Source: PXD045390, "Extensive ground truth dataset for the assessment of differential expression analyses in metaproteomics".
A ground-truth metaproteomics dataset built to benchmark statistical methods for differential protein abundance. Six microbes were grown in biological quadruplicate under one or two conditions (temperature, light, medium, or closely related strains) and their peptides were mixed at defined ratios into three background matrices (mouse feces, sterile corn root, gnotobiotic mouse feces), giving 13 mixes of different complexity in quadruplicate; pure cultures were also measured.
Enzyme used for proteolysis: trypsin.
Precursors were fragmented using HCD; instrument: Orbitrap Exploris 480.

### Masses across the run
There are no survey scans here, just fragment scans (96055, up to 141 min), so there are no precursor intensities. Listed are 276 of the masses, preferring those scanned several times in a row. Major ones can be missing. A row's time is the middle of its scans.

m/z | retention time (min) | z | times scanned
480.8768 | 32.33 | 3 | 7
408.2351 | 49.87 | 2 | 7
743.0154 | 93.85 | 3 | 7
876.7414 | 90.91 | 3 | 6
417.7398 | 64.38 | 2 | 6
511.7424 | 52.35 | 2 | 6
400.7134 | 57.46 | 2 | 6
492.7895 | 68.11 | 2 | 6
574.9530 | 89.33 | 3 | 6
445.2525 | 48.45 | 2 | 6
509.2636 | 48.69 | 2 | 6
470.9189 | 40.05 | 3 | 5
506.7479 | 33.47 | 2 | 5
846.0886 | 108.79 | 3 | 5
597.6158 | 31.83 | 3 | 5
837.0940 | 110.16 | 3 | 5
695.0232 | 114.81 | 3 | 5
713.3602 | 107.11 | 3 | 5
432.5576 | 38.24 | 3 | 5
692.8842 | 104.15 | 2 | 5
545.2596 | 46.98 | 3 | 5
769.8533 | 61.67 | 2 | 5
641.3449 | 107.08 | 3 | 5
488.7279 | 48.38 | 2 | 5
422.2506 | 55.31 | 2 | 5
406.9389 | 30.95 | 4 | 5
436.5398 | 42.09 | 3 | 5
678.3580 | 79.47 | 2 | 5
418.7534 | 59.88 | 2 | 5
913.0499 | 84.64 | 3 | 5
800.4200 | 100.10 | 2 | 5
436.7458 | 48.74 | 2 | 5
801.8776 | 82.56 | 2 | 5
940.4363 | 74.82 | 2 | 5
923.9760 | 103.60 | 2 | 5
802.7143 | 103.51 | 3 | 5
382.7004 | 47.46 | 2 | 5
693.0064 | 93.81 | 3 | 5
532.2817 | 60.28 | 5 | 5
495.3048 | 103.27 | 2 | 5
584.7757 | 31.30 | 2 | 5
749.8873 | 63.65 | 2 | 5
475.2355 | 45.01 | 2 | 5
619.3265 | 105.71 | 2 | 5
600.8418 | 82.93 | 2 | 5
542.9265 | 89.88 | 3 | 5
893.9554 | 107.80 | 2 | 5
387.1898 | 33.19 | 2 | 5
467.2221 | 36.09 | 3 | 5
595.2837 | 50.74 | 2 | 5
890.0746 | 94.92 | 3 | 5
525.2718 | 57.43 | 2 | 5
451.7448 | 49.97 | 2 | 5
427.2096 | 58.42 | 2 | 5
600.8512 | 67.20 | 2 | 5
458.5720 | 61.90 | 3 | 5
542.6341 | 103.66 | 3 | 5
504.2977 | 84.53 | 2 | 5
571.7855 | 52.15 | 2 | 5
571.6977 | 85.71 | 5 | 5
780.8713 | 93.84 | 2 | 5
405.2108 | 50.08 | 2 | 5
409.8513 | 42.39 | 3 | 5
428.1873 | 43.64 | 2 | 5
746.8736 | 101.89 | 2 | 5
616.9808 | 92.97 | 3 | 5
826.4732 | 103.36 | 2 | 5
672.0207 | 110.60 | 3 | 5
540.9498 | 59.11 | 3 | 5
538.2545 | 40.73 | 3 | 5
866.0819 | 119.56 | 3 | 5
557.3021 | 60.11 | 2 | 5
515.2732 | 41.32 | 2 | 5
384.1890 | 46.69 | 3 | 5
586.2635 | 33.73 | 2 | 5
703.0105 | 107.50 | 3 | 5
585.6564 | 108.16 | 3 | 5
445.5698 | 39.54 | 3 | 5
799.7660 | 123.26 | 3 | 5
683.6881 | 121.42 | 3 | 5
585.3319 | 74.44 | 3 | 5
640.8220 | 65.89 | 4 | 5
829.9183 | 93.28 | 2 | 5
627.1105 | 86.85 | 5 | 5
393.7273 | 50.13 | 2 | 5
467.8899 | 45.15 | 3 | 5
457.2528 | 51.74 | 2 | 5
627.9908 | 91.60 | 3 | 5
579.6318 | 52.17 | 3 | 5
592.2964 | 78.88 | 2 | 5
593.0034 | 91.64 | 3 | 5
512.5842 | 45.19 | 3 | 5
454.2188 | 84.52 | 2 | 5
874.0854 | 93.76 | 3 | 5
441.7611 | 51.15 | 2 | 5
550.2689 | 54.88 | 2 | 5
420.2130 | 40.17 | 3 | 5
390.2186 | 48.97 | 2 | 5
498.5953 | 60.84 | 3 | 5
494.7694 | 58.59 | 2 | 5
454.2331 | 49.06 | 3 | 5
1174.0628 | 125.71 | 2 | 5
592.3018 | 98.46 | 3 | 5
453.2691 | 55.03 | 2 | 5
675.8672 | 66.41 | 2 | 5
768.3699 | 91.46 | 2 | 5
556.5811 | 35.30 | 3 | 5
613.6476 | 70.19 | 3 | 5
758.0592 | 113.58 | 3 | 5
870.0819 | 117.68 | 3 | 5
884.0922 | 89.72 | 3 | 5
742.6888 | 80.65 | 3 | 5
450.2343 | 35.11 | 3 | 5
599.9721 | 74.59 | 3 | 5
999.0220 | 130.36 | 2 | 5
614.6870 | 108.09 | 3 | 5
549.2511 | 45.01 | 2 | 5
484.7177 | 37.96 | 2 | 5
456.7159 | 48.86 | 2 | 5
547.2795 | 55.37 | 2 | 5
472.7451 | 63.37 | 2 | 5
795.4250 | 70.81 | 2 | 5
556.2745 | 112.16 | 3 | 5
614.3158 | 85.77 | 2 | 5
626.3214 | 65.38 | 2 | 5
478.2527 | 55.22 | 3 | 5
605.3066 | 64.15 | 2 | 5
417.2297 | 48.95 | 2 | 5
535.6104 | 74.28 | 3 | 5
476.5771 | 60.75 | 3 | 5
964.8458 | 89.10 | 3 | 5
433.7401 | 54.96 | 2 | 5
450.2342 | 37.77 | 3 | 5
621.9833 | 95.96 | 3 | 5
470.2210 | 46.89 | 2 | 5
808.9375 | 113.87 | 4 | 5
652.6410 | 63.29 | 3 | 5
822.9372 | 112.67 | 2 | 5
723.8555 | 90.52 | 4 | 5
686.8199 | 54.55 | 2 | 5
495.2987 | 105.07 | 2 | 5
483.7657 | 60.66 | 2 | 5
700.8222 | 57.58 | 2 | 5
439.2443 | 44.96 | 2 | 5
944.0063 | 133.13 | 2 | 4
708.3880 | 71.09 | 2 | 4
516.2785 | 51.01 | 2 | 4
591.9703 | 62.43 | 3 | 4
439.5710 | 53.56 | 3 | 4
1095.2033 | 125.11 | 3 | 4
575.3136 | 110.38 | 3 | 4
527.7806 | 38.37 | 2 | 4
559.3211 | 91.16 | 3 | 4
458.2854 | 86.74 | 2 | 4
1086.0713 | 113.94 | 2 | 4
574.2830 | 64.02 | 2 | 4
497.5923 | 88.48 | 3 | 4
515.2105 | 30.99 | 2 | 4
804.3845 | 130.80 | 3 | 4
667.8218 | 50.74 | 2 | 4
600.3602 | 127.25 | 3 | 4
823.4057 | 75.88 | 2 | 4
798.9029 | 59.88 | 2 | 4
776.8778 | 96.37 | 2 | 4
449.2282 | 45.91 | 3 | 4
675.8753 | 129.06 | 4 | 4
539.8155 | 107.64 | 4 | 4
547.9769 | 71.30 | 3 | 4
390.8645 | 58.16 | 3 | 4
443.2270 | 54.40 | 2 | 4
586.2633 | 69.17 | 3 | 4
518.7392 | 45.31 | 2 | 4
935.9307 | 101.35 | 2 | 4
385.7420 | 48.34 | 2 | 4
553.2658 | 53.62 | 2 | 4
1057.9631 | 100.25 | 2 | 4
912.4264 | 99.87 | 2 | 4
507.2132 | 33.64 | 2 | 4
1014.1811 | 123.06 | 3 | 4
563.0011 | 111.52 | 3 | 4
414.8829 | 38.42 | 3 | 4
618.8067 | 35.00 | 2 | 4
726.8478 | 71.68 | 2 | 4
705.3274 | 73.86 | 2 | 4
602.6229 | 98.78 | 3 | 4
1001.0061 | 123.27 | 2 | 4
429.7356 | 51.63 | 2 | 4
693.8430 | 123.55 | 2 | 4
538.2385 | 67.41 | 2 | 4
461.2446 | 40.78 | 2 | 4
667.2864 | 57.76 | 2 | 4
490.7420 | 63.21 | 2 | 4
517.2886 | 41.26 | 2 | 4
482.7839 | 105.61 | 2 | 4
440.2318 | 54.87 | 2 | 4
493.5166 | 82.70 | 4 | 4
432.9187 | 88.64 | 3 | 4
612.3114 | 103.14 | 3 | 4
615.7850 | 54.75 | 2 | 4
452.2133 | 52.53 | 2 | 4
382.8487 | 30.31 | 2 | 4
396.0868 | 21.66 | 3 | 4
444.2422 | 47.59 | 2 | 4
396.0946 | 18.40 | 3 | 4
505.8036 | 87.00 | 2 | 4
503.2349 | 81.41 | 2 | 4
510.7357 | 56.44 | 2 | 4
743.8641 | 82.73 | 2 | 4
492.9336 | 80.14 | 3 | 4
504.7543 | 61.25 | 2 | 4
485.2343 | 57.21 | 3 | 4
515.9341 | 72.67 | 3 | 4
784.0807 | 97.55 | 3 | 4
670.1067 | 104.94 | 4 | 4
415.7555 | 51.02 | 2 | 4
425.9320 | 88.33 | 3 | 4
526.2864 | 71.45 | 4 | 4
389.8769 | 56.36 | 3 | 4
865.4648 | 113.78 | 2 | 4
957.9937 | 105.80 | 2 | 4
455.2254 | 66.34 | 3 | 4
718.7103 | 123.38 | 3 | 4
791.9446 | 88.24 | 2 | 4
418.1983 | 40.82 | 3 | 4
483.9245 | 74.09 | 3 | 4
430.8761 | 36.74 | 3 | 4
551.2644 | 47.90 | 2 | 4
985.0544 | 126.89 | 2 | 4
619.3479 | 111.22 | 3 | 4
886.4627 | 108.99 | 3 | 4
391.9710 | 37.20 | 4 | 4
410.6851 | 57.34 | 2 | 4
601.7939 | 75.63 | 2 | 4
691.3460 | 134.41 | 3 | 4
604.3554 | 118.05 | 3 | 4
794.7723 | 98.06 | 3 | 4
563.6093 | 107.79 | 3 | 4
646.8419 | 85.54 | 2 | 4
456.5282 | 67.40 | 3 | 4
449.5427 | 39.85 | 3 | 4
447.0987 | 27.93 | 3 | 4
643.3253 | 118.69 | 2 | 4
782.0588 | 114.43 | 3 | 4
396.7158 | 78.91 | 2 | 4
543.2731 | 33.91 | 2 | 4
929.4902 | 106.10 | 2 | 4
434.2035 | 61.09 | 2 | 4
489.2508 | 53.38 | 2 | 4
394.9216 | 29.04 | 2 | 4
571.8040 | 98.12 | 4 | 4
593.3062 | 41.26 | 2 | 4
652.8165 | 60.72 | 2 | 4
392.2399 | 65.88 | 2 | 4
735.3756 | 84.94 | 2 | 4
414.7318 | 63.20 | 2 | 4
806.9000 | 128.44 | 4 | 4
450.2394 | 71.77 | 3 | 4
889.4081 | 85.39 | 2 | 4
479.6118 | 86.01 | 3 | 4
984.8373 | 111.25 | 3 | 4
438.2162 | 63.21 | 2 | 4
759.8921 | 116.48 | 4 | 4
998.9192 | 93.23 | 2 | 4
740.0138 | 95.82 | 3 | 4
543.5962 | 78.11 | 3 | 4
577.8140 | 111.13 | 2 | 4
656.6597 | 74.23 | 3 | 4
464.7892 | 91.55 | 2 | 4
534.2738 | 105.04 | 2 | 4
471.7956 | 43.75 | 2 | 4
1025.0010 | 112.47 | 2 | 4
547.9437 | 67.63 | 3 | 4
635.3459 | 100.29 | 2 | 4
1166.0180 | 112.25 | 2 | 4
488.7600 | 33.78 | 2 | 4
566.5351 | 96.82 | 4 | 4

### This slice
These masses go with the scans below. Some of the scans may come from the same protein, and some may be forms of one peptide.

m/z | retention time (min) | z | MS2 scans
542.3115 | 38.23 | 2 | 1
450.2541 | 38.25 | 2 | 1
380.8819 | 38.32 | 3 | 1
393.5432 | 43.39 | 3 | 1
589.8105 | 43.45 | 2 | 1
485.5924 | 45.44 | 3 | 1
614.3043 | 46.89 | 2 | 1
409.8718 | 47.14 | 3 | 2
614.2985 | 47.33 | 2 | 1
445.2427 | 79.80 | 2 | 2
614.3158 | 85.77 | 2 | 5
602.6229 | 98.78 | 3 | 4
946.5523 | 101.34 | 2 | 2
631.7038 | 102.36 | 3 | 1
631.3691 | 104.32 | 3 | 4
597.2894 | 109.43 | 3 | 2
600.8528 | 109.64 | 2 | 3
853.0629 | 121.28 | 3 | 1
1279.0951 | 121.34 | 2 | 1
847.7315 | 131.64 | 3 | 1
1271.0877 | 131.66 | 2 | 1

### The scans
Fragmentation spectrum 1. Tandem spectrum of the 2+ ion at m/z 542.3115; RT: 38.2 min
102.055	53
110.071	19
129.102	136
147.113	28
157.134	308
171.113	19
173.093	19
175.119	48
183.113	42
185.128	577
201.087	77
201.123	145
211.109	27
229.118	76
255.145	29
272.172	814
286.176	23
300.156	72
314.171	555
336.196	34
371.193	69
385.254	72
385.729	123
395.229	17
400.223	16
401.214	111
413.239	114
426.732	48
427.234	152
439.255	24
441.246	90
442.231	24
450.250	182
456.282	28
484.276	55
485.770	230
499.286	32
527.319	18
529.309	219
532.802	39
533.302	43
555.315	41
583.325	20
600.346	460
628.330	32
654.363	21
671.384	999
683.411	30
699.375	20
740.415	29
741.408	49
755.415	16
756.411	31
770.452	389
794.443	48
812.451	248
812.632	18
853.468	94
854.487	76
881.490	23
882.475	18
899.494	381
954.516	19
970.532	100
Best match: LAEVAAKEPR
Reliability: 99%
Source protein: Polyribonucleotide nucleotidyltransferase (pnp, Q1MN44, Rhizobium johnstonii)
Fragment ions: E immonium (102.055), a2+ (157.134), internal VA (171.113), internal AE-CO (173.093), y1+ (175.119), b2+ (185.128), internal AE (201.087), internal EV-CO (201.123), internal EV-H2O (211.109), internal EV (229.118), y2-NH3+ (255.145), y2+ (272.172), a3+ (286.176), internal AEV (300.156), b3+ (314.171), y6++ (336.196), internal AEVA (371.193), y7++ (385.729), b4-H2O+ (395.229), y3+ (401.214), b4+ (413.239), y8-H2O++ (441.246), y8++ (450.250), a5+ (456.282), b5+ (484.276), y9++ (485.770), a6+ (527.319), y4+ (529.309), prec-H2O++ (533.302), b6+ (555.315), y5-NH3+ (583.325), y5+ (600.346), y6-NH3+ (654.363), y6+ (671.384), b7+ (683.411), y7+ (770.452), b8-H2O+ (794.443), b8+ (812.451), y8-H2O+ (881.490), y8-NH3+ (882.475), y8+ (899.494), y9+ (970.532)

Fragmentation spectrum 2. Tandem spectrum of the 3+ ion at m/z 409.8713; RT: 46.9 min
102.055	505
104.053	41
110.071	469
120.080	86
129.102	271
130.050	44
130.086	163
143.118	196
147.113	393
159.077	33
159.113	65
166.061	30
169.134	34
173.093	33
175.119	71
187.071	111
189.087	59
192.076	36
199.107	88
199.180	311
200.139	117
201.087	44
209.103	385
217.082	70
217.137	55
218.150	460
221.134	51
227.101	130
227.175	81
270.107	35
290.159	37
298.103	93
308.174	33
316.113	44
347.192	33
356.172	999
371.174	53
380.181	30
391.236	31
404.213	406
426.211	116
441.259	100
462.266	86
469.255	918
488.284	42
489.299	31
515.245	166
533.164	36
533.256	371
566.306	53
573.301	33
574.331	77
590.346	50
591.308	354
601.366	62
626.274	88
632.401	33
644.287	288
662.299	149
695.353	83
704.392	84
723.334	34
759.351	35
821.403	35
Best match: AHFLPEEGEAK
Reliability: 99%
Source protein: Polyribonucleotide nucleotidyltransferase (pnp, Q1MN44, Rhizobium johnstonii)
Fragment ions: E immonium (102.055), H immonium (110.071), F immonium (120.080), y1-H2O+ (129.102), y1-NH3+ (130.086), y1+ (147.113), internal EG-CO (159.077), internal EA-CO (173.093), internal EG (187.071), internal PE-CO (199.107), y2-H2O+ (200.139), internal EA (201.087), b2+ (209.103), y2+ (218.150), internal PE (227.101), internal EEG-H2O (298.103), internal EEG (316.113), y3+ (347.192), b3+ (356.172), y7-H2O++ (371.174), y7++ (380.181), y4+ (404.213), a4+ (441.259), b4+ (469.255), y5-H2O+ (515.245), y5+ (533.256), b5+ (566.306), y6-H2O+ (644.287), y6+ (662.299), b6+ (695.353), y7+ (759.351)

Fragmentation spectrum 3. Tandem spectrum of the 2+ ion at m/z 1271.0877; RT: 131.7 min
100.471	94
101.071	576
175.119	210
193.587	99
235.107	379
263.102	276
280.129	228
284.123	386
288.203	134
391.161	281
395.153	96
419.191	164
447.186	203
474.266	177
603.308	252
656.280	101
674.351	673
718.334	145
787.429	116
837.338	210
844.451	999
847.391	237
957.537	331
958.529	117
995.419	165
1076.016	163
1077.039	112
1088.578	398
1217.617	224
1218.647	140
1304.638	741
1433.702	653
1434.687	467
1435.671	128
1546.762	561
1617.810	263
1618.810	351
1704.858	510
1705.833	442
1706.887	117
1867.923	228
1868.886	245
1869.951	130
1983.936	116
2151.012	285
Best match: DFQPADYSALESEMLGLAEGELR
Reliability: 99%
Source protein: Polyribonucleotide nucleotidyltransferase (pnp, Q1MN44, Rhizobium johnstonii)
Fragment ions: Q immonium (101.071), y1+ (175.119), a2+ (235.107), b2+ (263.102), internal PAD (284.123), y2+ (288.203), b3+ (391.161), internal PADY (447.186), y4+ (474.266), y5+ (603.308), y6+ (674.351), y7+ (787.429), b7+ (837.338), y8+ (844.451), y9+ (957.537), b9+ (995.419), y20++ (1076.016), y10+ (1088.578), y11+ (1217.617), y12+ (1304.638), y13+ (1433.702), y14+ (1546.762), y15+ (1617.810), y15+ iso1 (1618.810), y16+ (1704.858), y17+ (1867.923), y20+ (2151.012)

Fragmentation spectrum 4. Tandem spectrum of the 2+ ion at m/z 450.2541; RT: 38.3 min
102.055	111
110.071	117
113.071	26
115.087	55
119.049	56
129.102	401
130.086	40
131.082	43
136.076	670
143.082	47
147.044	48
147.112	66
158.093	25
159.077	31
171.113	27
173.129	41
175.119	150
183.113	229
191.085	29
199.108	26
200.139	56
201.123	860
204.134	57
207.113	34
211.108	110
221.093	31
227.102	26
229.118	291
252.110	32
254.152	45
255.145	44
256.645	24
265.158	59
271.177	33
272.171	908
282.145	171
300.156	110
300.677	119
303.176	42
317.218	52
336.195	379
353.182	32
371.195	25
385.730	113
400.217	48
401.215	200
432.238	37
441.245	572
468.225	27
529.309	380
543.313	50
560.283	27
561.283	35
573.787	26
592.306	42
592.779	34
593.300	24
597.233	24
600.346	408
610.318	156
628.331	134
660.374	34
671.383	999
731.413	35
Compared with scan 1, this peptide measures about 184.11 Da lighter. The peaks in common include scan 1's y1+, y2+, y3+, y4+, y5+, y6+, y6++ and y7++. Moved by the same mass: that scan's b4+ to 229.118 (b2+ here), b5+ to 300.156 (b3+ here), b6+ to 371.195 (b4+ here), b8+ to 628.331 (b6+ here).
Best match: EVAAKEPR
Reliability: 99%
Source protein: Polyribonucleotide nucleotidyltransferase (pnp, Q1MN44, Rhizobium johnstonii)
Fragment ions: a1+ (102.055), internal AA-CO (115.087), internal AA (143.082), y1-NH3+ (158.093), internal VA (171.113), y1+ (175.119), internal EP-CO (199.108), internal AK (200.139), a2+ (201.123), b2-H2O+ (211.108), internal EP (227.102), b2+ (229.118), y2-NH3+ (255.145), y4-NH3++ (256.645), y4++ (265.158), internal AAK (271.177), y2+ (272.171), b3-H2O+ (282.145), b3+ (300.156), y5++ (300.677), y6++ (336.195), b4-H2O+ (353.182), b4+ (371.195), y7++ (385.730), internal AAKE (400.217), y3+ (401.215), prec-H2O++ (441.245), y4+ (529.309), y5+ (600.346), b6-H2O+ (610.318), b6+ (628.331), y6+ (671.383)

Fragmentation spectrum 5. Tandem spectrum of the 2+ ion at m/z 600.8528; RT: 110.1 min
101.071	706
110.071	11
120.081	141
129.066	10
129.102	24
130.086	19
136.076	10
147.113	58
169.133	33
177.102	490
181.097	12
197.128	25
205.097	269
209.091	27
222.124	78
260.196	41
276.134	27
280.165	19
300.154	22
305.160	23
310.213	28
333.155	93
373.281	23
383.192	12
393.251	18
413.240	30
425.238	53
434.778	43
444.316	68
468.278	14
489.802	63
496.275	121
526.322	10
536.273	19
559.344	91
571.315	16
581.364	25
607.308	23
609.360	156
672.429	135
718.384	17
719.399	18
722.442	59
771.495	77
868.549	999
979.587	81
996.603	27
Best match: GFQPVLDAIIK
Reliability: 99%
Source protein: Polyribonucleotide nucleotidyltransferase (pnp, Q1MN44, Rhizobium johnstonii)
Fragment ions: Q immonium (101.071), F immonium (120.081), y1-H2O+ (129.102), y1-NH3+ (130.086), y1+ (147.113), internal PV-CO (169.133), a2+ (177.102), internal PV (197.128), b2+ (205.097), y2+ (260.196), internal FQ (276.134), internal LDA (300.154), a3+ (305.160), internal PVL (310.213), b3+ (333.155), y3+ (373.281), internal LDAI (413.240), internal PVLD (425.238), y8++ (434.778), y4+ (444.316), y9-H2O++ (489.802), internal PVLDA (496.275), y5+ (559.344), internal PVLDAI (609.360), y6+ (672.429), y7+ (771.495), y8+ (868.549), y9-NH3+ (979.587), y9+ (996.603)

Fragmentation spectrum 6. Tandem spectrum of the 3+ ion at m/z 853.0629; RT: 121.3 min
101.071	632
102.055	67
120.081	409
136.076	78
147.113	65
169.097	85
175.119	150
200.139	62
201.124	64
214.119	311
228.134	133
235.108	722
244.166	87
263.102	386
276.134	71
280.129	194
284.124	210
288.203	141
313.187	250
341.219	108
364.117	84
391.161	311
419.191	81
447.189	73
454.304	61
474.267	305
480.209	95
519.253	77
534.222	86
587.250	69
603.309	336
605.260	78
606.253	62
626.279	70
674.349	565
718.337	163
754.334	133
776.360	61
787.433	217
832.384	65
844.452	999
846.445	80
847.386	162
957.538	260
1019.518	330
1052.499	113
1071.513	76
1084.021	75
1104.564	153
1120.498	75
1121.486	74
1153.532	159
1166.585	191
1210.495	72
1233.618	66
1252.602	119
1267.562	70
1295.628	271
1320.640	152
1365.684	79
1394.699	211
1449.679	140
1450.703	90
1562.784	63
Relative to scan 3, the neutral mass is about 16.01 Da heavier. Shared peaks include scan 3's y1+, y2+, y4+, y5+, y6+, y7+, y8+ and y9+. Moved by the same mass: scan 3's y10+ to 1104.564, y11+ to 1233.618, y12+ to 1320.640, y13+ to 1449.679, y14+ to 1562.784.
Best match: DFQPADYSALESEM(ox)LGLAEGELR
Reliability: 99%
Source protein: Polyribonucleotide nucleotidyltransferase (pnp, Q1MN44, Rhizobium johnstonii)
Fragment ions: Q immonium (101.071), E immonium (102.055), F immonium (120.081), Y immonium (136.076), internal PA (169.097), y1+ (175.119), a2+ (235.108), b2+ (263.102), internal FQ (276.134), internal PAD (284.124), y2+ (288.203), internal SEM(ox) (364.117), b3+ (391.161), internal PADY (447.189), y4+ (474.267), internal PADYS (534.222), y5+ (603.309), internal PADYSA (605.260), y6+ (674.349), y7+ (787.433), y8+ (844.452), prec-NH3+++ (847.386), y9+ (957.538), y20++ (1084.021), y10+ (1104.564), y11+ (1233.618), y12+ (1320.640), y13+ (1449.679), y14+ (1562.784)
Further peaks fit a co-eluting peptide: VNVVEFPWSELYPK (2+, m/z 853.94): y1+ (147.113), b2+ (214.119), y2+ (244.166), b3+ (313.187), y8+ (1019.518), y9+ (1166.585), y10+ (1295.628), y11+ (1394.699)

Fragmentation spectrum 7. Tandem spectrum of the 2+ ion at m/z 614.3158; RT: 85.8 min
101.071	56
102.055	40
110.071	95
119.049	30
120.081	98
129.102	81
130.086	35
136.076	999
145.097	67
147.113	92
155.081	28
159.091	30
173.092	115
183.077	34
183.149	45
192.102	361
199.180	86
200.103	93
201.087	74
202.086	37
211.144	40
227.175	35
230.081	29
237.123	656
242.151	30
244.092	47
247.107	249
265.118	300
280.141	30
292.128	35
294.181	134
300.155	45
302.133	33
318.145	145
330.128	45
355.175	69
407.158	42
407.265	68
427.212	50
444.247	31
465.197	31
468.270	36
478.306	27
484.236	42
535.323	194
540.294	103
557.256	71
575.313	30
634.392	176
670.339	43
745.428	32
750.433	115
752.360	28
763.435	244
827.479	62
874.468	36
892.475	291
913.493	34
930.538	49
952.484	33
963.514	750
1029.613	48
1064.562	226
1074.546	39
Best match: YTAEEVGAIFK
Reliability: 99%
Source protein: Polyribonucleotide nucleotidyltransferase (pnp, Q1MN44, Rhizobium johnstonii)
Fragment ions: E immonium (102.055), F immonium (120.081), y1-H2O+ (129.102), y1-NH3+ (130.086), Y immonium (136.076), internal TA-CO (145.097), y1+ (147.113), internal TA-H2O (155.081), internal TA (173.092), internal AE-H2O (183.077), internal AE (201.087), a2+ (237.123), internal GAI (242.151), b2-H2O+ (247.107), b2+ (265.118), y2+ (294.181), internal TAE (302.133), b3-H2O+ (318.145), internal AEE (330.128), y3+ (407.265), b4+ (465.197), y4+ (478.306), y5+ (535.323), y6+ (634.392), y7-H2O+ (745.428), y7+ (763.435), y8-H2O+ (874.468), y8+ (892.475), y9+ (963.514), y10+ (1064.562)

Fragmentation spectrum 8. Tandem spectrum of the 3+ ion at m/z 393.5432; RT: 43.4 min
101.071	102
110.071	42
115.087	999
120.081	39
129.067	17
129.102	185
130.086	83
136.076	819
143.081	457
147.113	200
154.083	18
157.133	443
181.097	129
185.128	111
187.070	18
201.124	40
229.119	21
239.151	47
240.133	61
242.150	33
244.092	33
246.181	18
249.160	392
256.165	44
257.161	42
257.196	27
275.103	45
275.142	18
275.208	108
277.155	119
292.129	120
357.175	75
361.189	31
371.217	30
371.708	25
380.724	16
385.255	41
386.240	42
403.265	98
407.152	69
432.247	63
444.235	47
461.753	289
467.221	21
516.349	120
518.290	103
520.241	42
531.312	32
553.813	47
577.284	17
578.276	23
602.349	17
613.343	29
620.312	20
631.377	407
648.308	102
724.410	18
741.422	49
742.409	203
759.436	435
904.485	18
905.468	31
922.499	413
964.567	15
Best match: ADRYAAVDAVK
Reliability: 99%
Source protein: Polyribonucleotide nucleotidyltransferase (pnp, Q1MN44, Rhizobium johnstonii)
Fragment ions: y1-H2O+ (129.102), y1-NH3+ (130.086), Y immonium (136.076), y1+ (147.113), b2+ (187.070), y2+ (246.181), y4+ (432.247), b9++ (467.221), y5+ (531.312), y6+ (602.349), a6+ (620.312), b6+ (648.308)
Further peaks fit a co-eluting peptide: AAIYQDIQKK (3+, m/z 393.22): b2+ (143.081), b3+ (256.165), y2+ (275.208), y3+ (403.265), y4+ (516.349), y5+ (631.377), y6+ (759.436), y7+ (922.499)

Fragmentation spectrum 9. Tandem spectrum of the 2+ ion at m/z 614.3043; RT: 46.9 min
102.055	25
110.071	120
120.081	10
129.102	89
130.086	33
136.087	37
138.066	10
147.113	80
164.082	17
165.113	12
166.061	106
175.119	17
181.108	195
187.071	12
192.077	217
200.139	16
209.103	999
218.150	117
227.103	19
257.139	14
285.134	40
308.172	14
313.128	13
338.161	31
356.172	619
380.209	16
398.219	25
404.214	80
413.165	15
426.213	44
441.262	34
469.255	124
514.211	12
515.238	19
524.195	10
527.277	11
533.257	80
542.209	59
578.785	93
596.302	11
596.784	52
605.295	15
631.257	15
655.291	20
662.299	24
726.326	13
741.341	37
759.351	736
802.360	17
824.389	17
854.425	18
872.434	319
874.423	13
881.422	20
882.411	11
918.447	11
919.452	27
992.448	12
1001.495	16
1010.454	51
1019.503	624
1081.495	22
Same neutral mass as scan 2, at another charge and at about the same time. The peaks in common include scan 2's b3+, b4+, y1+, y2+, y4+, y5+, y6+ and y7+.
Best match: AHFLPEEGEAK
Reliability: 99%
Source protein: Polyribonucleotide nucleotidyltransferase (pnp, Q1MN44, Rhizobium johnstonii)
Fragment ions: E immonium (102.055), H immonium (110.071), F immonium (120.081), y1-H2O+ (129.102), y1-NH3+ (130.086), y1+ (147.113), a2+ (181.108), internal EG (187.071), y2-H2O+ (200.139), b2+ (209.103), y2+ (218.150), internal PE (227.103), internal HF-CO (257.139), internal HF (285.134), b3-H2O+ (338.161), b3+ (356.172), internal HFL (398.219), y4+ (404.214), internal PEEG (413.165), a4+ (441.262), b4+ (469.255), y5+ (533.257), internal PEEGE (542.209), y10++ (578.785), prec-H2O++ (605.295), y6+ (662.299), y7-H2O+ (741.341), y7+ (759.351), b7+ (824.389), y8-H2O+ (854.425), y8+ (872.434), b8+ (881.422), b9-H2O+ (992.448), y9-H2O+ (1001.495), b9+ (1010.454), y9+ (1019.503), b10+ (1081.495)

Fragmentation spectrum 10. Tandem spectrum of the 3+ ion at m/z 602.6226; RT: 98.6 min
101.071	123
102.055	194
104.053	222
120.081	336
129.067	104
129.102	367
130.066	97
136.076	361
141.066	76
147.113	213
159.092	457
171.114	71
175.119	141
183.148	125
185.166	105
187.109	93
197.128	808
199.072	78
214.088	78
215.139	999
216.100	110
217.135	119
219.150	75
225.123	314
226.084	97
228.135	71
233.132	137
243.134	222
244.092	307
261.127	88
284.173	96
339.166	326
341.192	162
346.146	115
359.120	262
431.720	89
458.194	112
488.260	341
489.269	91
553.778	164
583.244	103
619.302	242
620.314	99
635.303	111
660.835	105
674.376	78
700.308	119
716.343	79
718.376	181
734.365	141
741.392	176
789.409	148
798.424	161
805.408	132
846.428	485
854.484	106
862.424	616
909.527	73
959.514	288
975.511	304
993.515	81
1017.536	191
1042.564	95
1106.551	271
Best match: ELNEDVMLGAVM(ox)FGHK
Reliability: 70%
Lower-ranked matches: ELNEDVM(ox)LGAVMFGHK (30%)
Source protein: Polyribonucleotide nucleotidyltransferase (pnp, Q1MN44, Rhizobium johnstonii)
Fragment ions for the leading candidate: internal GA-CO (101.071), a1+ (102.055), M immonium (104.053), F immonium (120.081), internal GA (129.067), y1-H2O+ (129.102), y1+ (147.113), internal LG (171.114), a2+ (215.139), internal NE-CO (216.100), b2-H2O+ (225.123), internal NE-H2O (226.084), internal LN (228.135), b2+ (243.134), internal NE (244.092), y2+ (284.173), b3-H2O+ (339.166), y3+ (341.192), internal DVM (346.146), internal NED (359.120), y8++ (431.720), y4+ (488.260), y10++ (553.778), b5-H2O+ (583.244), y5+ (635.303), y12++ (660.835), b6+ (700.308), y13-H2O++ (716.343), y6+ (734.365), y8-CH4SO+ (798.424), y7+ (805.408), y8+ (862.424), y9+ (975.511), y10+ (1106.551)

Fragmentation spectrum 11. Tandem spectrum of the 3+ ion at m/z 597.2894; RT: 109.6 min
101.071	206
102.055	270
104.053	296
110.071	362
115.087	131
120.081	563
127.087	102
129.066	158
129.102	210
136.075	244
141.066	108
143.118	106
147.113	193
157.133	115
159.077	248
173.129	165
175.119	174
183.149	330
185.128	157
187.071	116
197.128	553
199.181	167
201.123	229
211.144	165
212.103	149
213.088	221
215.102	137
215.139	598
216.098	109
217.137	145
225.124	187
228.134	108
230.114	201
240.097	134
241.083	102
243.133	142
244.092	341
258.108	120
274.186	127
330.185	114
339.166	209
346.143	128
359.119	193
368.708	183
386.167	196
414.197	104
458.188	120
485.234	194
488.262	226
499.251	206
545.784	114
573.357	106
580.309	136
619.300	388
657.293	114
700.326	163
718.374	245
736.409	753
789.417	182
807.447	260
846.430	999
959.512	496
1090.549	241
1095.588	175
Best match: ELNEDVMLGAVMFGHK
Reliability: 99%
Source protein: Polyribonucleotide nucleotidyltransferase (pnp, Q1MN44, Rhizobium johnstonii)
Fragment ions: internal GA-CO (101.071), a1+ (102.055), M immonium (104.053), H immonium (110.071), F immonium (120.081), internal GA (129.066), y1-H2O+ (129.102), y1+ (147.113), internal DV (215.102), a2+ (215.139), internal NE-CO (216.098), b2-H2O+ (225.124), internal LN (228.134), b2+ (243.133), internal NE (244.092), b3-H2O+ (339.166), internal DVM (346.143), internal NED (359.119), internal NEDV (458.188), y4+ (488.262), y10++ (545.784), y5+ (619.300), b6+ (700.326), y6+ (718.374), y7+ (789.417), y8+ (846.430), y9+ (959.512), y10+ (1090.549)

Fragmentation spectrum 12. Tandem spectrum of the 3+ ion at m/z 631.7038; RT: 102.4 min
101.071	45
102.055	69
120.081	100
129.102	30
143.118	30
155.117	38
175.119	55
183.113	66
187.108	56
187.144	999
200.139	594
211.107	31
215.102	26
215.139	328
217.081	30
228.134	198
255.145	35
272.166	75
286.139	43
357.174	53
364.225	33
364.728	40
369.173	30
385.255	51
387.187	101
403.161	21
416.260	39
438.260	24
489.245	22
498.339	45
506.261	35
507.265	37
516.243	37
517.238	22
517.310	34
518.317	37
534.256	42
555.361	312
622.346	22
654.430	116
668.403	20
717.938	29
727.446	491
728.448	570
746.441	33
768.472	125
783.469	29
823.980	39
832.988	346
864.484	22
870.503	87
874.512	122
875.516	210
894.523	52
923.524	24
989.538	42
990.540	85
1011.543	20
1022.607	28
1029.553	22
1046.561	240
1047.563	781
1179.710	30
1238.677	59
Best match: NLETVRPIVSEVGLLPR via the M+1 peak
Reliability: 90%
Source protein: Polyribonucleotide nucleotidyltransferase (pnp, Q1MN44, Rhizobium johnstonii)
Fragment ions: E immonium (102.055), y1+ (175.119), a2+ (200.139), b2-NH3+ (211.107), b2+ (228.134), y2-NH3+ (255.145), internal EVG (286.139), b3+ (357.174), y3+ (385.255), y4+ (498.339), y5+ (555.361), y6+ (654.430), y12++ (668.403), y13++ (717.938), y14++ (768.472), y7+ (783.469), y15-H2O++ (823.980), y15++ (832.988), y8+ (870.503), b8+ (923.524), b9+ (1022.607), y11+ (1179.710), b11+ (1238.677)
Further peaks fit a co-eluting peptide: TLGDFPLTGAIR (2+, m/z 630.85): b2+ (215.139), b4+ (387.187), y4+ (416.260), y5+ (517.310), b5+ (534.256), y7+ (727.446), y8+ (874.512), y9+ (989.538), y10+ (1046.561)

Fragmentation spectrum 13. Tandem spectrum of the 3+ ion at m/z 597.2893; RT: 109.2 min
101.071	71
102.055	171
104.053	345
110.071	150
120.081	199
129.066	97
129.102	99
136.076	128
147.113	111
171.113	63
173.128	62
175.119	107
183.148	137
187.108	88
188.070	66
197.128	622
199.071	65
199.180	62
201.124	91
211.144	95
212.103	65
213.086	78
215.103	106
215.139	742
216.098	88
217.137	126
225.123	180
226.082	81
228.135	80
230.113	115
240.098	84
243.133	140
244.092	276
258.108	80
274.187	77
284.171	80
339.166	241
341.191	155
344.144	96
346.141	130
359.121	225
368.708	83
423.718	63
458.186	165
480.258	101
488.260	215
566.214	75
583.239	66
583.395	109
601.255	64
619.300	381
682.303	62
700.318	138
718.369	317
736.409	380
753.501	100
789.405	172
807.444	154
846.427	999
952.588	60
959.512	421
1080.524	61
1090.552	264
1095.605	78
The same precursor as scan 11 and at about the same time. Recurring here: that scan's y1+, y4+, y5+, y6+, y7+, y8+, y9+ and y10+.
Best match: ELNEDVMLGAVMFGHK
Reliability: 99%
Source protein: Polyribonucleotide nucleotidyltransferase (pnp, Q1MN44, Rhizobium johnstonii)
Fragment ions: internal GA-CO (101.071), a1+ (102.055), M immonium (104.053), H immonium (110.071), F immonium (120.081), internal GA (129.066), y1-H2O+ (129.102), y1+ (147.113), internal LG (171.113), internal DV-CO (187.108), internal DV (215.103), a2+ (215.139), internal NE-CO (216.098), b2-H2O+ (225.123), internal NE-H2O (226.082), internal LN (228.135), b2+ (243.133), internal NE (244.092), y2+ (284.171), b3-H2O+ (339.166), y3+ (341.191), internal EDV (344.144), internal DVM (346.141), internal NED (359.121), y8++ (423.718), internal NEDV (458.186), y9++ (480.258), y4+ (488.260), b5-H2O+ (583.239), y5+ (619.300), b6-H2O+ (682.303), b6+ (700.318), y6+ (718.369), y7+ (789.405), y8+ (846.427), y9+ (959.512), y10+ (1090.552)

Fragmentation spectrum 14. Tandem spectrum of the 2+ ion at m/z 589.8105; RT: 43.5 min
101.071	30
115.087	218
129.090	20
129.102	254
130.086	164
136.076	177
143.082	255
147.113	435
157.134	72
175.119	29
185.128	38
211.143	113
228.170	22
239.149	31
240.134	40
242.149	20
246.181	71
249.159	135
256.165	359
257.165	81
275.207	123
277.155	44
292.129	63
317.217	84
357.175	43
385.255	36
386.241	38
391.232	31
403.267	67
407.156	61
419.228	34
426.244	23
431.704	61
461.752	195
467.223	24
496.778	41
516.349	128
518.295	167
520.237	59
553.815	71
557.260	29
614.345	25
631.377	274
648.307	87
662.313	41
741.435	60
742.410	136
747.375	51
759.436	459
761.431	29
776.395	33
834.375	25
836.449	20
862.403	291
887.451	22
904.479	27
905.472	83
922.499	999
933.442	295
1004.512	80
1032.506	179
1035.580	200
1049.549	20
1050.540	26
The same neutral mass as scan 8, at another charge and at about the same time. Recurring here: that scan's b6+, b9++, y1+ and y2+.
Best match: ADRYAAVDAVK
Reliability: 99%
Source protein: Polyribonucleotide nucleotidyltransferase (pnp, Q1MN44, Rhizobium johnstonii)
Fragment ions: y1-H2O+ (129.102), y1-NH3+ (130.086), Y immonium (136.076), y1+ (147.113), y2-H2O+ (228.170), internal AAV (242.149), y2+ (246.181), y3+ (317.217), internal AAVD (357.175), b8++ (431.704), b9++ (467.223), y9++ (496.778), b6+ (648.307), b7+ (747.375), y8+ (836.449), b8+ (862.403), b9+ (933.442), a10+ (1004.512), b10+ (1032.506)
Further peaks fit a co-eluting peptide: AAIYQDIQKK (2+, m/z 589.33): b2+ (143.082), b3+ (256.165), y2+ (275.207), y3+ (403.267), b4+ (419.228), y4+ (516.349), y5+ (631.377), b6+ (662.313), y6+ (759.436), y7+ (922.499), y8+ (1035.580)

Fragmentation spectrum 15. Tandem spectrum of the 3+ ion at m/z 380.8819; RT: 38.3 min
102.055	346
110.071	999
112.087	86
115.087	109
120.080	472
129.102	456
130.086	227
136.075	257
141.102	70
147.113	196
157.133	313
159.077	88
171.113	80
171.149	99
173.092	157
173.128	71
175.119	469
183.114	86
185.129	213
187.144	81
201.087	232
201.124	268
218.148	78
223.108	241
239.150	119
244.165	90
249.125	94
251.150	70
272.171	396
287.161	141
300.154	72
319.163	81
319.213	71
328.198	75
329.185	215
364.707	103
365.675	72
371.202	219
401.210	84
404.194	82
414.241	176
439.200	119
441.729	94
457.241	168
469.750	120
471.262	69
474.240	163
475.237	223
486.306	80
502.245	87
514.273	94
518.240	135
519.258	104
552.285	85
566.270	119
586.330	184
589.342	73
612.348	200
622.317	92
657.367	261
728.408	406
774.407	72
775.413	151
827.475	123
Compared with scan 1, this peptide measures about 57.02 Da heavier. Recurring here: that scan's b2+, y1+, y2+ and y3+. Moved by the same mass, divided by the ion's charge: that scan's y4+ to 586.330, y5+ to 657.367, y6+ to 728.408, y6++ to 364.707, y7+ to 827.475.
Best match: LAEVAAK(cam)EPR
Reliability: 75%
Lower-ranked matches: none of these (25%)
Source protein: Polyribonucleotide nucleotidyltransferase (pnp, Q1MN44, Rhizobium johnstonii), if the peptide is right
Fragment ions: E immonium (102.055), R-NH3 immonium (112.087), a2+ (157.133), y1+ (175.119), b2+ (185.129), y2+ (272.171), internal AEV (300.154), internal AAK(cam) (328.198), y5++ (329.185), y6++ (364.707), y3+ (401.210), y7++ (414.241), internal AAK(cam)E (457.241), y8-H2O++ (469.750), y9++ (514.273), y4+ (586.330), y5+ (657.367), y6+ (728.408), y7+ (827.475)

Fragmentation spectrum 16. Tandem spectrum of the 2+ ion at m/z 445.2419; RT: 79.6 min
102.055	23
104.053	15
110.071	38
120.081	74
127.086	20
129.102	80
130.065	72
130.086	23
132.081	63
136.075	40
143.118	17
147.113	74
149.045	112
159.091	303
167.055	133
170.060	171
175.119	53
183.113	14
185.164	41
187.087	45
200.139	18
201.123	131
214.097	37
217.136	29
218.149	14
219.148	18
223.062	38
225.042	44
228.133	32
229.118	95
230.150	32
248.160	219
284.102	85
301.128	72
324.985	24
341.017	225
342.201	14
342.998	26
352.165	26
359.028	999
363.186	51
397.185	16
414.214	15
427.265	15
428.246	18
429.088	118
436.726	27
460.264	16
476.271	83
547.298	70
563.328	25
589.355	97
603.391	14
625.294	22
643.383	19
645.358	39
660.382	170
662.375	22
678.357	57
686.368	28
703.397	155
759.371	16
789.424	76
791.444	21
Best match: WNILDTK
Reliability: 99%
Source protein: Polyribonucleotide nucleotidyltransferase (pnp, Q1MN44, Rhizobium johnstonii)
Fragment ions: y1-H2O+ (129.102), y1-NH3+ (130.086), y1+ (147.113), W immonium (159.091), y2-H2O+ (230.150), y2+ (248.160), b2-NH3+ (284.102), b2+ (301.128), internal ILD (342.201), y3+ (363.186), b3-NH3+ (397.185), b3+ (414.214), prec-NH3++ (436.726), y4+ (476.271), y5+ (589.355), b5-NH3+ (625.294), y6-NH3+ (686.368), y6+ (703.397)

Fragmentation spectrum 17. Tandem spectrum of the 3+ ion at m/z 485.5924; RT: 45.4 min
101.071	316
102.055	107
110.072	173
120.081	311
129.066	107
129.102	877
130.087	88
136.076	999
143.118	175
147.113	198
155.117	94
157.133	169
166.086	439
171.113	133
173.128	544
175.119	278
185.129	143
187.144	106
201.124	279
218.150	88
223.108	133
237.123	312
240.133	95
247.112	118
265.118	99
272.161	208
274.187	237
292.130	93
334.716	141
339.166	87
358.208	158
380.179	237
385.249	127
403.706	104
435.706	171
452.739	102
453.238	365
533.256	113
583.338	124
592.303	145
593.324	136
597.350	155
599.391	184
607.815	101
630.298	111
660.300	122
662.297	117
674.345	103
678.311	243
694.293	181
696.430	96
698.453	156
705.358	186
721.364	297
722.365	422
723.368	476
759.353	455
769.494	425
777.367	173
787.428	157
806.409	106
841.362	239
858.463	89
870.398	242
Compared with scan 9, the neutral mass is about 227.16 Da heavier. The peaks in common include that scan's y1+, y2+, y5+, y6+ and y7+. Moved by the same mass: scan 9's b3+ to 583.338 (b5+ here).
Best match: VKAHFLPEEGEAK
Reliability: 99%
Source protein: Polyribonucleotide nucleotidyltransferase (pnp, Q1MN44, Rhizobium johnstonii)
Fragment ions: E immonium (102.055), H immonium (110.072), F immonium (120.081), y1-H2O+ (129.102), y1-NH3+ (130.087), y1+ (147.113), y2-NH3+ (201.124), y2+ (218.150), y7++ (380.179), y5+ (533.256), b5+ (583.338), y6+ (662.297), y7+ (759.353)

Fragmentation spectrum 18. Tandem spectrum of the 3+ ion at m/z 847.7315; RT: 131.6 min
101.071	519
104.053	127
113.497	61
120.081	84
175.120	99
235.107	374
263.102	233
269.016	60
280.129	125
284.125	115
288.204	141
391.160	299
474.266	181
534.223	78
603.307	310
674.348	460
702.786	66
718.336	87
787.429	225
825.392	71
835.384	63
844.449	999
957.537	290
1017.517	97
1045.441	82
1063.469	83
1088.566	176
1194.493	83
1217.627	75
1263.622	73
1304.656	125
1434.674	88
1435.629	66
The same neutral mass as scan 3, in a different charge state and at about the same time. Recurring here: scan 3's y5+, y6+, y7+, y8+, y9+, y10+, y11+ and y12+.
Best match: DFQPADYSALESEMLGLAEGELR
Reliability: 99%
Source protein: Polyribonucleotide nucleotidyltransferase (pnp, Q1MN44, Rhizobium johnstonii)
Fragment ions: Q immonium (101.071), M immonium (104.053), F immonium (120.081), y1+ (175.120), a2+ (235.107), b2+ (263.102), internal PAD (284.125), y2+ (288.204), b3+ (391.160), y4+ (474.266), internal PADYS (534.223), y5+ (603.307), y6+ (674.348), y7+ (787.429), y8+ (844.449), y9+ (957.537), y10+ (1088.566), y11+ (1217.627), y12+ (1304.656)

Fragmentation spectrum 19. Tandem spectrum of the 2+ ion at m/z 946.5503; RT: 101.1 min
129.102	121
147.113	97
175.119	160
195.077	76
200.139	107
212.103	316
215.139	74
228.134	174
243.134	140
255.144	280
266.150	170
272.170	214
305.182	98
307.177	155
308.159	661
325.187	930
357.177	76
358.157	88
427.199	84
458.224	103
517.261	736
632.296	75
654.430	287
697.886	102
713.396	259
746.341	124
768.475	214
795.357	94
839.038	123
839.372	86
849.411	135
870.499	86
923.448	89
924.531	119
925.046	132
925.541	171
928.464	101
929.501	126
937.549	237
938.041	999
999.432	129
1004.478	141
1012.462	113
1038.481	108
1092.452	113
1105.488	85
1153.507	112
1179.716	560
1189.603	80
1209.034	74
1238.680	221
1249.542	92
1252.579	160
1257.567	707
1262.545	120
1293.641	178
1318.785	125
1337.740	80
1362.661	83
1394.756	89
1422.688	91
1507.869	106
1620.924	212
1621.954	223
Best match: NLETVRPIVSEVGLLPR
Reliability: 99%
Source protein: Polyribonucleotide nucleotidyltransferase (pnp, Q1MN44, Rhizobium johnstonii)
Fragment ions: y1+ (175.119), a2+ (200.139), b2+ (228.134), y2-NH3+ (255.144), y2+ (272.170), b3+ (357.177), b4+ (458.224), y6+ (654.430), b13++ (697.886), b6+ (713.396), y14++ (768.475), y8+ (870.499), prec-H2O++ (937.549), prec-NH3++ (938.041), y11+ (1179.716), b11+ (1238.680), y12-NH3+ (1318.785), b12+ (1337.740), b13+ (1394.756), b14+ (1507.869), b15+ (1620.924)
Further peaks fit a co-eluting peptide: NPIPPTMWSYNDAVVDDKYDPDASK (3+, m/z 946.77): y1+ (147.113), b2+ (212.103), y3+ (305.182), b3+ (325.187), y5+ (517.261), y7+ (795.357), y8+ (923.448), y9+ (1038.481), y10+ (1153.507)

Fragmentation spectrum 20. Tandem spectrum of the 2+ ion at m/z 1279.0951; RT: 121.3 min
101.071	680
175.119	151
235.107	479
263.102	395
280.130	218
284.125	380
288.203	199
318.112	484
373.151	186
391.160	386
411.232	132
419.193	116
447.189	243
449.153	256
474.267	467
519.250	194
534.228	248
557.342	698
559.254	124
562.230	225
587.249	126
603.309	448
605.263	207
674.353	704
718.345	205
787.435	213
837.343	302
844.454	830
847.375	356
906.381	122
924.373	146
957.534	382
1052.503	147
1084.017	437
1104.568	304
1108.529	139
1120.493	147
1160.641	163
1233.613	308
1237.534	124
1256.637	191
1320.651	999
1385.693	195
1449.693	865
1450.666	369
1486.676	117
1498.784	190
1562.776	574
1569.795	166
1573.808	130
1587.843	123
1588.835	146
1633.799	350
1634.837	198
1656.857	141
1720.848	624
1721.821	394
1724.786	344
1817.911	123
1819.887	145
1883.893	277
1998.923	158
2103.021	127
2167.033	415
The same neutral mass as scan 6, at another charge and at about the same time. Shared peaks include that scan's y8+, y9+, y10+, y11+, y12+, y13+, y14+ and y20++.
Best match: DFQPADYSALESEM(ox)LGLAEGELR
Reliability: 99%
Source protein: Polyribonucleotide nucleotidyltransferase (pnp, Q1MN44, Rhizobium johnstonii)
Fragment ions: Q immonium (101.071), y1+ (175.119), a2+ (235.107), b2+ (263.102), internal PAD (284.125), y2+ (288.203), b3-H2O+ (373.151), b3+ (391.160), internal PADY (447.189), y4+ (474.267), b5+ (559.254), y5+ (603.309), y6+ (674.353), y7+ (787.435), b7+ (837.343), y8+ (844.454), b8+ (924.373), y9+ (957.534), y20++ (1084.017), y10+ (1104.568), y11+ (1233.613), b11+ (1237.534), y12+ (1320.651), y13-CH4SO+ (1385.693), y13+ (1449.693), y14-CH4SO+ (1498.784), y14+ (1562.776), y15+ (1633.799), y16+ (1720.848), y17+ (1883.893), y18+ (1998.923), y20-CH4SO+ (2103.021), y20+ (2167.033)
Further peaks fit a co-eluting peptide: AMDMIQGQQTSGATSIAQWAAVEALNGTQGFIPANKK (3+, m/z 1278.63): b3+ (318.112), b4+ (449.153), y5+ (557.342), y11+ (1160.641), y15+ (1587.843)

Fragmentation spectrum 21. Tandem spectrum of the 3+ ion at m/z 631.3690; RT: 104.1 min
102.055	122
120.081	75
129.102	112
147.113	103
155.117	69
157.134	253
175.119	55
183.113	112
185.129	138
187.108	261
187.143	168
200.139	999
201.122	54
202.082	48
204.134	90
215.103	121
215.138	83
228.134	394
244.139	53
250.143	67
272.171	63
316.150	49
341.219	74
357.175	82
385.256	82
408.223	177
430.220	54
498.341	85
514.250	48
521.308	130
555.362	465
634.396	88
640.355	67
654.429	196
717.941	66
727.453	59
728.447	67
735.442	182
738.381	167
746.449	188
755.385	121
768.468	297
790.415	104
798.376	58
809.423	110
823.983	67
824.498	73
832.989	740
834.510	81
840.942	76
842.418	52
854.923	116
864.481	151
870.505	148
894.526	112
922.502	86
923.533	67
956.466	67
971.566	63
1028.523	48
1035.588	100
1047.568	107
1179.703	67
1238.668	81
Same neutral mass as scan 19, at another charge, but 3 min later. The peaks in common include scan 19's b3+, b11+, y1+, y2+, y6+, y8+, y11+ and y14++.
Best match: NLETVRPIVSEVGLLPR
Reliability: 99%
Source protein: Polyribonucleotide nucleotidyltransferase (pnp, Q1MN44, Rhizobium johnstonii)
Fragment ions: E immonium (102.055), y1+ (175.119), internal TV-H2O (183.113), internal VS (187.108), a2+ (200.139), internal TV (201.122), b2+ (228.134), y2+ (272.171), internal VSE (316.150), b3+ (357.175), y3+ (385.256), y4+ (498.341), y5+ (555.362), y6+ (654.429), y13++ (717.941), y14++ (768.468), y15-H2O++ (823.983), y15++ (832.989), y8+ (870.505), b8+ (923.533), y11+ (1179.703), b11+ (1238.668)
Further peaks fit a co-eluting peptide: SRWPLDSNAETLIGFGK (3+, m/z 630.99): y1+ (147.113), y2+ (204.134), b2+ (244.139), y4+ (408.223), b3+ (430.220), y5+ (521.308), y6+ (634.396), b5+ (640.355), y7+ (735.442), b6+ (755.385), b7+ (842.418), y8+ (864.481)

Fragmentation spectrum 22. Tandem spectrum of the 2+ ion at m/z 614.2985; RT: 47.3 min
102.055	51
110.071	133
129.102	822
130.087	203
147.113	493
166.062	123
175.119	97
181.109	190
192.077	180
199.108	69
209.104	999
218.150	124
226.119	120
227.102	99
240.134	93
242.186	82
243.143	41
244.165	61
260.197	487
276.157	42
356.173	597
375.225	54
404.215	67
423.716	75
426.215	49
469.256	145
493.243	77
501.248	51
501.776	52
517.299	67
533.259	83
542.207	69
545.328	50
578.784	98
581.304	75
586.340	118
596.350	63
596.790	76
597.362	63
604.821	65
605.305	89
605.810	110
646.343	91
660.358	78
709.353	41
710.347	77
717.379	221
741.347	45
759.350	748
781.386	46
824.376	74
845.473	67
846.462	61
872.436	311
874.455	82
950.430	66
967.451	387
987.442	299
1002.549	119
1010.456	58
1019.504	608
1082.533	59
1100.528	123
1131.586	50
The same neutral mass as scan 2, in a different charge state and at about the same time. The peaks in common include scan 2's b2+, b3+, b4+, y1+, y2+, y4+, y5+ and y7+.
Best match: AHFLPEEGEAK
Reliability: 90%
Source protein: Polyribonucleotide nucleotidyltransferase (pnp, Q1MN44, Rhizobium johnstonii)
Fragment ions: E immonium (102.055), H immonium (110.071), y1-H2O+ (129.102), y1-NH3+ (130.087), y1+ (147.113), a2+ (181.109), internal PE-CO (199.108), b2+ (209.104), y2+ (218.150), internal PE (227.102), b3+ (356.173), y4+ (404.215), b4+ (469.256), y9-H2O++ (501.248), y5+ (533.259), internal PEEGE (542.207), y10++ (578.784), y7-H2O+ (741.347), y7+ (759.350), y8+ (872.436), b9+ (1010.456), y9+ (1019.504)
Further peaks fit a co-eluting peptide: KIYDDQTAFK (2+, m/z 614.81): b2+ (242.186), y6+ (709.353), y7+ (824.376), y8+ (987.442), y9+ (1100.528)

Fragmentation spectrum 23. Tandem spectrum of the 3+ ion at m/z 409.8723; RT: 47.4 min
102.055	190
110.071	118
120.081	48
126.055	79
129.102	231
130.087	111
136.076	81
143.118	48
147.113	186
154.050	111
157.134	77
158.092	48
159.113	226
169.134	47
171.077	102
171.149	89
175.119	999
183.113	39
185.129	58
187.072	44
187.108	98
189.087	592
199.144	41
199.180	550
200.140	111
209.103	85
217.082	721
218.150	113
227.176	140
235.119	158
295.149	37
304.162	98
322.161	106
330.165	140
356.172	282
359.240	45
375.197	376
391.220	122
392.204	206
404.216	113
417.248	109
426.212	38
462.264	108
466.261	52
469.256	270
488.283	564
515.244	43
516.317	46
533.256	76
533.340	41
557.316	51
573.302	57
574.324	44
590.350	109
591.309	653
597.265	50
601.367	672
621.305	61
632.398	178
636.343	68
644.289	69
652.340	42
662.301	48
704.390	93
Same neutral mass as scan 9, at another charge and at about the same time. Recurring here: scan 9's b2+, b3+, b4+, y1+, y2+, y4+, y5+ and y6+.
Best match: AHFLPEEGEAK
Reliability: 99%
Source protein: Polyribonucleotide nucleotidyltransferase (pnp, Q1MN44, Rhizobium johnstonii)
Fragment ions: E immonium (102.055), H immonium (110.071), F immonium (120.081), y1-H2O+ (129.102), y1-NH3+ (130.087), y1+ (147.113), y2-H2O+ (200.140), b2+ (209.103), y2+ (218.150), y3-NH3+ (330.165), b3+ (356.172), y4+ (404.216), b4+ (469.256), y5-H2O+ (515.244), y5+ (533.256), y6-H2O+ (644.289), y6+ (662.301)

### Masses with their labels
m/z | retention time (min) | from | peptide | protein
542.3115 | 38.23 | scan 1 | LAEVAAKEPR | pnp
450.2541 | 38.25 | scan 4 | EVAAKEPR | pnp
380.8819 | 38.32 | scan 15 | LAEVAAK(cam)EPR (uncertain) | pnp, if the peptide is right
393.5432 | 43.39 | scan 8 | ADRYAAVDAVK | pnp
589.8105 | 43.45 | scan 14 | ADRYAAVDAVK | pnp
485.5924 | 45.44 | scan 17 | VKAHFLPEEGEAK | pnp
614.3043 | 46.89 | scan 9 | AHFLPEEGEAK | pnp
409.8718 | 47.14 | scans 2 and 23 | AHFLPEEGEAK | pnp
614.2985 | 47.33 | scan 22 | AHFLPEEGEAK | pnp
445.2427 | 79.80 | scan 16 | WNILDTK | pnp
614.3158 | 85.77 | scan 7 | YTAEEVGAIFK | pnp
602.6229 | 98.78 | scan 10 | ELNEDVMLGAVM(ox)FGHK (site uncertain) | pnp
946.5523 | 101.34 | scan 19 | NLETVRPIVSEVGLLPR | pnp
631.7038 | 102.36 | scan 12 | NLETVRPIVSEVGLLPR via the M+1 peak | pnp
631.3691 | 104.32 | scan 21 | NLETVRPIVSEVGLLPR | pnp
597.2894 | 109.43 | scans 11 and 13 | ELNEDVMLGAVMFGHK | pnp
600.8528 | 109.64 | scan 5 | GFQPVLDAIIK | pnp
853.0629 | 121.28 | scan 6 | DFQPADYSALESEM(ox)LGLAEGELR | pnp
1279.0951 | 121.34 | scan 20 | DFQPADYSALESEM(ox)LGLAEGELR | pnp
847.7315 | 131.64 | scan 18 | DFQPADYSALESEMLGLAEGELR | pnp
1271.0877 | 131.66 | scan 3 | DFQPADYSALESEMLGLAEGELR | pnp

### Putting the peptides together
- Scans 1, 2, 3, 4, 5, 6, 7, 8, 9, 10, 11, 12, 13, 14, 16, 17, 18, 19, 20, 21, 22 and 23: 11 peptides of Polyribonucleotide nucleotidyltransferase (pnp, Q1MN44, Rhizobium johnstonii). These scans cover residues 195-254, 263-273, 276-299, 308-314 and 321-337 of its 712 residues. Scan 15 may belong here too.